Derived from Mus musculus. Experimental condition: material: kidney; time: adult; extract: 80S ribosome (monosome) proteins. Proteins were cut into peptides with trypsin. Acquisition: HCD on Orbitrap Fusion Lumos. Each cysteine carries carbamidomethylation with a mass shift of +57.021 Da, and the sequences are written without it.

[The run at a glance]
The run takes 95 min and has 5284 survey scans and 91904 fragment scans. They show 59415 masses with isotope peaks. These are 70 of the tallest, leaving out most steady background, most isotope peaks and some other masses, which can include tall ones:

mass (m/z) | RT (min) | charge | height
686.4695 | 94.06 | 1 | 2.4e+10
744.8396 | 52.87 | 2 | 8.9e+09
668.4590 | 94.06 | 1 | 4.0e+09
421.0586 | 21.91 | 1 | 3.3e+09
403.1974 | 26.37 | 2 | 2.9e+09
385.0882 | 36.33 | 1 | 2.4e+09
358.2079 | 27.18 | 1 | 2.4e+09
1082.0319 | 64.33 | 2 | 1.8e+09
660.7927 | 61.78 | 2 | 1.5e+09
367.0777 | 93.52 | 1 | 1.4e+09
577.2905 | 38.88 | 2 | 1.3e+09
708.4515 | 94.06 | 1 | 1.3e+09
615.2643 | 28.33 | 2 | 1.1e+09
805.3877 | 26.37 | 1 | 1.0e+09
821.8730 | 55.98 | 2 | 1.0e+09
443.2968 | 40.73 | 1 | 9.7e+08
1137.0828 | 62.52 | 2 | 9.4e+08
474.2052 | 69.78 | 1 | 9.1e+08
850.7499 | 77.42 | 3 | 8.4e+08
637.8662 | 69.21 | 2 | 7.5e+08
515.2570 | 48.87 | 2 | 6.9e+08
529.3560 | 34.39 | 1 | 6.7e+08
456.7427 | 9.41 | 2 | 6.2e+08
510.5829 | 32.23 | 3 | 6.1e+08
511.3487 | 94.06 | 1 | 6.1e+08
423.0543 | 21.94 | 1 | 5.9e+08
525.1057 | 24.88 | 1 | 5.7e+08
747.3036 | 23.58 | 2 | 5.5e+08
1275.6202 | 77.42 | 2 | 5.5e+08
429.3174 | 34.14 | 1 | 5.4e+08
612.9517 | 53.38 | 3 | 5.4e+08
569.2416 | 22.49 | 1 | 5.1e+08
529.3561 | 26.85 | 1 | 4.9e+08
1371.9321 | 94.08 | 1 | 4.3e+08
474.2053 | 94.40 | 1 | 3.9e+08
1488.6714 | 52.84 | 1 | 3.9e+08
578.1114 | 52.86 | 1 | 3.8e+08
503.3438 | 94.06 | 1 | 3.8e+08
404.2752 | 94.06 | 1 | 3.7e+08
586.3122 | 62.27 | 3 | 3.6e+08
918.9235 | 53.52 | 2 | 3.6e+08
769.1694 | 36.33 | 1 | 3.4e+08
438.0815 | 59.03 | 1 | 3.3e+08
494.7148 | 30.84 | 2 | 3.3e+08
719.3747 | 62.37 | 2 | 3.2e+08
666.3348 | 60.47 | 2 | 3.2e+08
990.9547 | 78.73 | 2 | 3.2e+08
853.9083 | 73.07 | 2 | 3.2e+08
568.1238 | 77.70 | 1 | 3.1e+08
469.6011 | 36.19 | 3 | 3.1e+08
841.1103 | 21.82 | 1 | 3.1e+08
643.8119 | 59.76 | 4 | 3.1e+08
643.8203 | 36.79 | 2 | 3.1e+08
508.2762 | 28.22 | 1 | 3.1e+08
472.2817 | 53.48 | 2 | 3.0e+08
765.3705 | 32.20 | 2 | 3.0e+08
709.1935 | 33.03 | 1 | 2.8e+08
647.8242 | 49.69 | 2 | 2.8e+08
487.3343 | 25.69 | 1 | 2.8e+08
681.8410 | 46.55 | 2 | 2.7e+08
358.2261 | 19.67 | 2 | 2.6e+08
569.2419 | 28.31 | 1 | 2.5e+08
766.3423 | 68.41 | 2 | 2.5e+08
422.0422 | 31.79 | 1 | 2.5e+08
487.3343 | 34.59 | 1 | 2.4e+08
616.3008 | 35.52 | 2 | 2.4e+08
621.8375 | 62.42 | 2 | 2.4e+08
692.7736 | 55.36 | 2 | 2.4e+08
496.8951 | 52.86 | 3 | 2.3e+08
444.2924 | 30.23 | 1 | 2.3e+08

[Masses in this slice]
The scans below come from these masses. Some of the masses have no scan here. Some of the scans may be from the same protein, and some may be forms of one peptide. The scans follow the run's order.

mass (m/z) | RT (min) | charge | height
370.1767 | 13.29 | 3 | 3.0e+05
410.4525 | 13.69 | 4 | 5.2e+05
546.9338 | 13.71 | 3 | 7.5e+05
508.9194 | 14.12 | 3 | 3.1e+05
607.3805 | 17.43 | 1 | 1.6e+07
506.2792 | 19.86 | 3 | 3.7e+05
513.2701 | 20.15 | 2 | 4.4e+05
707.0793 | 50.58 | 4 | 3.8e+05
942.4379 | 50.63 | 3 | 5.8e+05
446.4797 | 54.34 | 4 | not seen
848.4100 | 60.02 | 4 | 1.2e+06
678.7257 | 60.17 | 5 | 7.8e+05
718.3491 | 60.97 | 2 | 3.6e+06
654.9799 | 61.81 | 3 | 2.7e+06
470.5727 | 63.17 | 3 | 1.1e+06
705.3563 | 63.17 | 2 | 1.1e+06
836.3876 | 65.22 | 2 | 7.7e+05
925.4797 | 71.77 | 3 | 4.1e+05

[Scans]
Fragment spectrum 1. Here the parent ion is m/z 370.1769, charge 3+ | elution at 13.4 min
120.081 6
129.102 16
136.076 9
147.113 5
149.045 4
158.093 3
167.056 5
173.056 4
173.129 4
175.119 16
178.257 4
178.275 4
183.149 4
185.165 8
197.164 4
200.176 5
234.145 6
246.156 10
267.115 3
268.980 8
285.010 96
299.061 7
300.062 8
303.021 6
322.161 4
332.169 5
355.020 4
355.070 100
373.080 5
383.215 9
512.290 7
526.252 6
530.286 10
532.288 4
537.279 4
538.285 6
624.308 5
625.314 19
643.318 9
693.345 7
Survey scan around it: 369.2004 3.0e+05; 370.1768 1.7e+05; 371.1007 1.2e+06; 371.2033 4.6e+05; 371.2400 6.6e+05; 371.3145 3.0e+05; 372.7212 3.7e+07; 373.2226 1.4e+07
Rank 1: DGDKYFHAR
Probability correct: 0.99
Fragment ions: 175.119 = y1; 246.156 = y2; 530.286 = y4; 383.215 = y3; 136.076 = imm. Y; 693.345 = y5; 120.081 = imm. F; 173.056 = b2; 158.093 = y1-NH3

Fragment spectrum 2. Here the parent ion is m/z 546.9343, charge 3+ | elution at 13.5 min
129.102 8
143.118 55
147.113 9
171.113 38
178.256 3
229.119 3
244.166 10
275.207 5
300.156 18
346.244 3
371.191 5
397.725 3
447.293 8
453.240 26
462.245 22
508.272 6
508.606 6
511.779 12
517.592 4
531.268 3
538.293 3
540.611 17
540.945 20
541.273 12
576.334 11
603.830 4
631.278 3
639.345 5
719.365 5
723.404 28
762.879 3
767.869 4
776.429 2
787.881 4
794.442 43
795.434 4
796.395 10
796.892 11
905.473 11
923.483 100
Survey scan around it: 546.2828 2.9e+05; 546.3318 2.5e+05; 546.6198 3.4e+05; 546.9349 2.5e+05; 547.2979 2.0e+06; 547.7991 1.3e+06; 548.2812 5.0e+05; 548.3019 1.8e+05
Rank 1: NSCAAEDKATHPLPK
Probability correct: 0.90
Fragment ions: 244.166 = y2; 147.113 = y1; 129.102 = y1-H2O; 639.345 = y12²⁺; 719.365 = y13²⁺; 603.830 = y11²⁺; 762.879 = y14²⁺
Likely interfering peptide: AVEAFETAKK [z=2] - 171.113 = b2; 275.207 = y2; 300.156 = b3; 346.244 = y3; 371.191 = b4; 447.293 = y4; 576.334 = y5; 723.404 = y6; 794.442 = y7; 923.483 = y8

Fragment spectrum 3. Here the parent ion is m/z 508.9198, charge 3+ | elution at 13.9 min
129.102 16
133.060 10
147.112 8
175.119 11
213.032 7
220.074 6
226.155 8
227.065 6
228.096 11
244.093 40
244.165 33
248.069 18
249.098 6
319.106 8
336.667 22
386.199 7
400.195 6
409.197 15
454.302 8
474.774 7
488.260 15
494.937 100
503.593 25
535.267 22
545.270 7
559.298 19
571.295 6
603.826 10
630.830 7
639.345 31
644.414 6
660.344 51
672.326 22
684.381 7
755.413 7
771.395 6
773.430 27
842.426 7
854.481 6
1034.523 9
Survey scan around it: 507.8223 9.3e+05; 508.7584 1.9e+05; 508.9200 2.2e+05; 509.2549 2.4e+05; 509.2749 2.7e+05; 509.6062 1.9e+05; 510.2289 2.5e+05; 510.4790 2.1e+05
Against scan 2, the neutral mass is about 114.04 Da lighter. Shared peaks include that scan's y1, y2, y11²⁺ and y12²⁺.
Rank 1: SCAAEDKATHPLPK
Probability correct: 0.90
Fragment ions: 244.165 = y2; 639.345 = y12²⁺; 559.298 = y10-H2O²⁺; 248.069 = b2; 129.102 = y1-H2O; 603.826 = y11²⁺; 319.106 = b3; 226.155 = y2-H2O; 147.112 = y1; 454.302 = y4; 630.830 = y12-NH3²⁺; 220.074 = a2

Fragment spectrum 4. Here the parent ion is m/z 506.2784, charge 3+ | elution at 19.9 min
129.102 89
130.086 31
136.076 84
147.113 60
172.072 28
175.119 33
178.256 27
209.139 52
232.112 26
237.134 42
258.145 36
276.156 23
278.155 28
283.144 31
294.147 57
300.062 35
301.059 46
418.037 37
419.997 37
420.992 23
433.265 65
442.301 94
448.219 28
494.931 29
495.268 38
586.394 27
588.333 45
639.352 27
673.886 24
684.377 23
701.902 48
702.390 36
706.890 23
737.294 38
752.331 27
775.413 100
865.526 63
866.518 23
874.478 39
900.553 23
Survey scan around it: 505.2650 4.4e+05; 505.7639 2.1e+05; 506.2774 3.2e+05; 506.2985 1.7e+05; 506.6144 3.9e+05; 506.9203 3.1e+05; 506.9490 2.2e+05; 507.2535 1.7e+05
Rank 1: NGGLYFPKDHLKK
Probability correct: 0.90
Fragment ions: 129.102 = y1-H2O; 136.076 = imm. Y; 433.265 = y7²⁺; 865.526 = y7; 147.113 = y1; 701.902 = y12²⁺; 588.333 = y9²⁺; 130.086 = y1-NH3; 172.072 = b2

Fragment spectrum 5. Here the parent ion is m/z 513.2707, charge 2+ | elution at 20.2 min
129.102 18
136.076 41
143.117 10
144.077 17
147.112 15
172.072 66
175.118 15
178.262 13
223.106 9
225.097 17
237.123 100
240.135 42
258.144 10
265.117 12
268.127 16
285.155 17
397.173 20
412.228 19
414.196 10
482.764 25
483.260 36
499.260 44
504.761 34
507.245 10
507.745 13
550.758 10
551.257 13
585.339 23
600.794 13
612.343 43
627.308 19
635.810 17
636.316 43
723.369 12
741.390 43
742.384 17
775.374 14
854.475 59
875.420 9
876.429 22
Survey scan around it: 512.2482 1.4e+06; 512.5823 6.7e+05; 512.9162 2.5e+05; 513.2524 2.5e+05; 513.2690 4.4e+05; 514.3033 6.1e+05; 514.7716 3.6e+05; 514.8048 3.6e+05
Rank 1: (carb)-QLEISHQK
Probability correct: 0.85
Fragment ions: 172.072 = b1; 854.475 = y7; 499.260 = y4; 741.390 = y6; 612.343 = y5; 504.761 = precursor-NH3²⁺; 397.173 = b3-NH3; 412.228 = y3; 129.102 = y1-H2O; 144.077 = a1; 225.097 = internal SH; 285.155 = b2; 268.127 = b2-NH3; 147.112 = y1; 723.369 = y6-H2O; 258.144 = y2-NH3; 414.196 = b3

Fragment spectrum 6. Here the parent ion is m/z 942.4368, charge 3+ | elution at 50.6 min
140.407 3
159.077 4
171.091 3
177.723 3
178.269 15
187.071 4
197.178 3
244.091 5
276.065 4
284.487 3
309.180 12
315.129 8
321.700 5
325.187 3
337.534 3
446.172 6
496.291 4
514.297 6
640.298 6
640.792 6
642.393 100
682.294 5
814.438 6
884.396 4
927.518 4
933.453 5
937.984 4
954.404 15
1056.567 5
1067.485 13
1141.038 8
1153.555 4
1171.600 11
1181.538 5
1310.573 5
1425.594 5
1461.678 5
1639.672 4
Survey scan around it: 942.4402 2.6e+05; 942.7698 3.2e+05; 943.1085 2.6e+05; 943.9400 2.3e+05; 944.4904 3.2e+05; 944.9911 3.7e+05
Rank 1: DAQMVHSNALNEDTQDELGDPRLEK
Probability correct: 0.99
Fragment ions: 642.393 = y5; 954.404 = b9; 1067.485 = b10; 1171.600 = y10; 315.129 = b3; 1141.038 = y20²⁺; 446.172 = b4; 814.438 = y7; 1056.567 = y9; 1310.573 = b12; 321.700 = y5²⁺; 1181.538 = b11; 682.294 = b6; 244.091 = internal NE; 1425.594 = b13; 927.518 = y8; 159.077 = a2; 187.071 = b2

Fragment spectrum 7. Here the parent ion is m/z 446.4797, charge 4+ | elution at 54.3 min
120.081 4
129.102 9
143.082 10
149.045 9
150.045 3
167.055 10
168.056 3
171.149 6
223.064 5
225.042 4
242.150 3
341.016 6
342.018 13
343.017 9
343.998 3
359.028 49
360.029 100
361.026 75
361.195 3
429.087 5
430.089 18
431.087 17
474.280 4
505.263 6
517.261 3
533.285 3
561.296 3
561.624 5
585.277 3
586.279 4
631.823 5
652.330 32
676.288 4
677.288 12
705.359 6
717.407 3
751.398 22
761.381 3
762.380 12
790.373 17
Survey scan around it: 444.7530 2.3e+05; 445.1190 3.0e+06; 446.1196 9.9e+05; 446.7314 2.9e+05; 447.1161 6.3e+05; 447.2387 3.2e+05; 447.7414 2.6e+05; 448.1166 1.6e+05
Rank 1: TSGKFSSEELDKLWR
Probability correct: 0.90
Fragment ions: 705.359 = y11²⁺; 631.823 = y10²⁺; 120.081 = imm. F; 474.280 = y3; 361.195 = y2; 561.296 = y14³⁺; 717.407 = y5

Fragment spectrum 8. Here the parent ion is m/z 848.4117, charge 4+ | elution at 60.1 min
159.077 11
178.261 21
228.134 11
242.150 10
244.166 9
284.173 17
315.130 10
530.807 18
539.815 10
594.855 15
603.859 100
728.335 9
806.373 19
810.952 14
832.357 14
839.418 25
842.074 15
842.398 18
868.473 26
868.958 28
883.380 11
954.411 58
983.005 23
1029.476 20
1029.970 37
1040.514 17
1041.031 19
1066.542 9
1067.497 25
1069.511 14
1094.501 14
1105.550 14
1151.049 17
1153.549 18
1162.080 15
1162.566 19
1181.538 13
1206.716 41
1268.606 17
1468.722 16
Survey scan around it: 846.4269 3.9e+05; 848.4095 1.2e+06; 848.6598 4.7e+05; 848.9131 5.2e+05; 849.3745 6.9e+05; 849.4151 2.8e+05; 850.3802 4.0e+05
Rank 1: DAQMVHSNALNEDTQDELGDPRLEKLWHK selected as M+1
Probability correct: 0.90
Fragment ions: 603.859 = y9²⁺; 954.411 = b9; 1206.716 = y9; 868.473 = y14²⁺; 1067.497 = b10; 983.005 = y16²⁺; 1153.549 = y19-NH3²⁺; 1040.514 = y17²⁺; 284.173 = y2; 1162.080 = y19²⁺; 594.855 = y9-H2O²⁺; 810.952 = y13²⁺; 1181.538 = b11; 159.077 = a2; 228.134 = internal LN; 883.380 = b8; 315.130 = b3

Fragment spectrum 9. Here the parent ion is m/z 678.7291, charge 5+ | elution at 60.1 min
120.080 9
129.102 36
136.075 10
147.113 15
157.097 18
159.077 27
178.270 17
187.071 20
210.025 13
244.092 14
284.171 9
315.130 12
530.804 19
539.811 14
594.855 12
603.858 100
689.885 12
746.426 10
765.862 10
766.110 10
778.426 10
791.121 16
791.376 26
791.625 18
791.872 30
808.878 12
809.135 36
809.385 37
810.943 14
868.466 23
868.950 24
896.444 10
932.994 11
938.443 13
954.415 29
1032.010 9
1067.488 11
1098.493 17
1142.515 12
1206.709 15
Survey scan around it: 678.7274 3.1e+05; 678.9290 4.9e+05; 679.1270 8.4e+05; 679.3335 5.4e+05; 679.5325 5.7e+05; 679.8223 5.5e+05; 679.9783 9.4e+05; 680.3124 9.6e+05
Compared with scan 6, this peptide measures about 564.32 Da heavier. The peaks in common include that scan's b2, b3, b9 and b10. Moved by the same mass, divided by the ion's charge: scan 6's y5 to 1206.709 (y9 here), y5²⁺ to 603.858 (y9²⁺ here).
Rank 1: DAQMVHSNALNEDTQDELGDPRLEKLWHK
Probability correct: 0.90
Fragment ions: 603.858 = y9²⁺; 129.102 = y1-H2O; 954.415 = b9; 159.077 = a2; 868.466 = y14²⁺; 187.071 = b2; 1206.709 = y9; 147.113 = y1; 810.943 = y13²⁺; 244.092 = internal NE; 594.855 = y9-H2O²⁺; 315.130 = b3; 689.885 = y11²⁺; 1067.488 = b10; 746.426 = y12²⁺; 1032.010 = y17-NH3²⁺; 284.171 = y2

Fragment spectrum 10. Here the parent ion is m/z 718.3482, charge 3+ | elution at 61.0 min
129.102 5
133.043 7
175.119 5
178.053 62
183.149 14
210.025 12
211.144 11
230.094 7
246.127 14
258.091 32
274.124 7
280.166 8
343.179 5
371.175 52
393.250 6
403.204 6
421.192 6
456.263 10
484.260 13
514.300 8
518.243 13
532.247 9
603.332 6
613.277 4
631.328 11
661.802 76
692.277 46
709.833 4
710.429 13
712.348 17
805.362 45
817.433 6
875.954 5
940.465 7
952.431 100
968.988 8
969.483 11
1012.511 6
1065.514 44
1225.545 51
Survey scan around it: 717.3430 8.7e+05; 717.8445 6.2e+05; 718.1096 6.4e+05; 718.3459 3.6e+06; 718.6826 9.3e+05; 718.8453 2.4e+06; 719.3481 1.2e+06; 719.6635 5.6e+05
Rank 1: ESGEEFRMEKLNQLWEK
Probability correct: 0.90
Fragment ions: 712.348 = precursor-H2O³⁺; 969.483 = y15²⁺ isotope; 968.988 = y15²⁺; 940.465 = y14²⁺; 1012.511 = y16²⁺; 817.433 = y6; 875.954 = y13²⁺; 129.102 = y1-H2O
Likely interfering peptide: LPCIFICENNR [z=2] - 175.119 = y1; 211.144 = b2; 371.175 = b3; 403.204 = y3; 484.260 = b4; 532.247 = y4; 631.328 = b5; 692.277 = y5; 805.362 = y6; 952.431 = y7; 1065.514 = y8; 1225.545 = y9

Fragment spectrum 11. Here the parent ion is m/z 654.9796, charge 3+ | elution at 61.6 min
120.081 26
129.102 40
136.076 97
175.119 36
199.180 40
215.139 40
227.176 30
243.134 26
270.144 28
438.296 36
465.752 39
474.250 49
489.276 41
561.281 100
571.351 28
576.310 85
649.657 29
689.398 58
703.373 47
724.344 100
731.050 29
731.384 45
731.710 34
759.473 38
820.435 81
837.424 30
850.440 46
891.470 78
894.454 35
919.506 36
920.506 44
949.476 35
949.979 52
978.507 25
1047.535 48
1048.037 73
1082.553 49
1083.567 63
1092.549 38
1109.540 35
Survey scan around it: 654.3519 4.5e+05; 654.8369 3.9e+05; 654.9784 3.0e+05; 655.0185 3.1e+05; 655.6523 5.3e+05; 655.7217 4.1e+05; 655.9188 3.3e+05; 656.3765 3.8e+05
Rank 1: YKTPDFESTGLYSAMPR
Probability correct: 0.90
Fragment ions: 561.281 = y5; 724.344 = y6; 136.076 = imm. Y; 474.250 = y4; 175.119 = y1; 894.454 = y8; 837.424 = y7; 120.081 = imm. F

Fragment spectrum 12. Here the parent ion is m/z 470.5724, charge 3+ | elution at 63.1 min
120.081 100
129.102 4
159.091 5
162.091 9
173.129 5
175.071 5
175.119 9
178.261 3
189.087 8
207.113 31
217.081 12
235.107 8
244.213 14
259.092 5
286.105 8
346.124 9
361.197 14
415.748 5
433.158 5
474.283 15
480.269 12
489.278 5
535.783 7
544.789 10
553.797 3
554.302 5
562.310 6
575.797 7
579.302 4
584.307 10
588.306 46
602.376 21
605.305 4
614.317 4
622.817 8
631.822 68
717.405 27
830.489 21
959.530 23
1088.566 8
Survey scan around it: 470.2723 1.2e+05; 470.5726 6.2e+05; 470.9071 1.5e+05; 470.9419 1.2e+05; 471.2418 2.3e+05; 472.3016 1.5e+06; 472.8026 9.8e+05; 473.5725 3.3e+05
Compared with scan 7, this peptide measures about 373.19 Da lighter. Recurring here: scan 7's y2, y3, y5 and y10²⁺.
Rank 1: FSSEELDKLWR
Probability correct: 0.99
Fragment ions: 120.081 = imm. F; 631.822 = y10²⁺; 588.306 = y9²⁺; 207.113 = a2; 717.405 = y5; 959.530 = y7; 602.376 = y4; 830.489 = y6; 474.283 = y3; 361.197 = y2; 217.081 = internal SE; 480.269 = y7²⁺; 544.789 = y8²⁺; 175.119 = y1; 346.124 = internal SEE; 235.107 = b2; 189.087 = internal SE-CO; 1088.566 = y8; 622.817 = y10-H2O²⁺; 535.783 = y8-H2O²⁺; 415.748 = y6²⁺; 433.158 = internal SSEE; 175.071 = internal SS; 259.092 = internal EE; 159.091 = imm. W; 579.302 = y9-H2O²⁺

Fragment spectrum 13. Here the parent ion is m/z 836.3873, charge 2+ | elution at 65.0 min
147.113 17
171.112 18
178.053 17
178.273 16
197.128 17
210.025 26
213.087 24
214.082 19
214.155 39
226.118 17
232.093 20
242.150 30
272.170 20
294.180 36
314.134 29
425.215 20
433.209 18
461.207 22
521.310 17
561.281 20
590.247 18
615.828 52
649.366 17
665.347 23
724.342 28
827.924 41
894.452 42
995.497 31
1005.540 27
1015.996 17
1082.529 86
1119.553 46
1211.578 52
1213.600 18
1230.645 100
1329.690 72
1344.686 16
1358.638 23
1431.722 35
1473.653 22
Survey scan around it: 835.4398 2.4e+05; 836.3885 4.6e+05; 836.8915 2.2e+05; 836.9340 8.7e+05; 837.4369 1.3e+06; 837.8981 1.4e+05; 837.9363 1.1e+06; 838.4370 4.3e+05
Against scan 11, the neutral mass is about 291.16 Da lighter. Shared peaks include that scan's y5, y6 and y8.
Rank 1: TPDFESTGLYSAMPR
Probability correct: 0.99
Fragment ions: 1082.529 = y10; 1211.578 = y11; 894.452 = y8; 995.497 = y9; 314.134 = b3; 724.342 = y6; 1358.638 = y12; 461.207 = b4; 1473.653 = y13; 561.281 = y5; 272.170 = y2; 171.112 = a2; 433.209 = a4; 590.247 = b5
Likely interfering peptide: QLSNPQQEVQNIFK [z=2] - 147.113 = y1; 242.150 = b2; 294.180 = y2; 521.310 = y4; 649.366 = y5; 1005.540 = y8; 1230.645 = y10; 1344.686 = y11; 1431.722 = y12

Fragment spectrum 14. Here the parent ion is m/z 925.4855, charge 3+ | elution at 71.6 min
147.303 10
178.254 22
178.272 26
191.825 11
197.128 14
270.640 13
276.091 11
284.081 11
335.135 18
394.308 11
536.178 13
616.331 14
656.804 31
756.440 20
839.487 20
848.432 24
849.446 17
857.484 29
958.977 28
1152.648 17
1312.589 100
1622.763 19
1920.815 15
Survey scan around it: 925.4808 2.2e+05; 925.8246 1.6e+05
Rank 1: KAGWTIVTPPTPVIPDDHPLWMSSK selected as M+1
Probability correct: 0.60
Fragment ions: 1312.589 = y11; 656.804 = y11²⁺; 857.484 = b8; 958.977 = y17²⁺; 848.432 = y7; 756.440 = b7; 839.487 = b8-H2O; 1152.648 = b11; 197.128 = internal PV

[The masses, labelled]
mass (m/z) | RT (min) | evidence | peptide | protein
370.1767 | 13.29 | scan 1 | DGDKYFHAR | Saa2
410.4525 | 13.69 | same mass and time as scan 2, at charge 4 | NSCAAEDKATHPLPK | Gatm
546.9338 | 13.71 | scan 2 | NSCAAEDKATHPLPK | Gatm
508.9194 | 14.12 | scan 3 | SCAAEDKATHPLPK | Gatm
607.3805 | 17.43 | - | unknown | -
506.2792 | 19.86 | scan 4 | NGGLYFPKDHLKK | Gatm
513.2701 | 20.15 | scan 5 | (carb)-QLEISHQK | Lrpap1
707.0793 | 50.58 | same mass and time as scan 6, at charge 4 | DAQMVHSNALNEDTQDELGDPRLEK | Lrpap1
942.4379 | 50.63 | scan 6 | DAQMVHSNALNEDTQDELGDPRLEK | Lrpap1
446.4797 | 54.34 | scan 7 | TSGKFSSEELDKLWR | Lrpap1
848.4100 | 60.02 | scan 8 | DAQMVHSNALNEDTQDELGDPRLEKLWHK selected as M+1 | Lrpap1
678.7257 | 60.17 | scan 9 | DAQMVHSNALNEDTQDELGDPRLEKLWHK | Lrpap1
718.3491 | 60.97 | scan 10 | ESGEEFRMEKLNQLWEK | Lrpap1
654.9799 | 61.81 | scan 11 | YKTPDFESTGLYSAMPR | Gatm
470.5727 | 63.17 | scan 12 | FSSEELDKLWR | Lrpap1
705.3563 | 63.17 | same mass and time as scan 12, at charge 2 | FSSEELDKLWR | Lrpap1
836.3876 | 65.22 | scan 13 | TPDFESTGLYSAMPR | Gatm
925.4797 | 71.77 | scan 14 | KAGWTIVTPPTPVIPDDHPLWMSSK selected as M+1 (uncertain) | Gatm, if the peptide is right

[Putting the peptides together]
- Scans 2, 3, 4, 11 and 13: 5 peptides of Glycine amidinotransferase, mitochondrial (Gatm, Q9D964). These scans cover residues 48-62, 110-122 and 153-169 of its 423 residues. Scan 14 may belong here too.
- Scans 5, 6, 7, 8, 9, 10 and 12: 6 peptides of Alpha-2-macroglobulin receptor-associated protein (Lrpap1, P55302). These scans cover residues 52-68, 132-160, 163-177 and 300-307 of its 360 residues.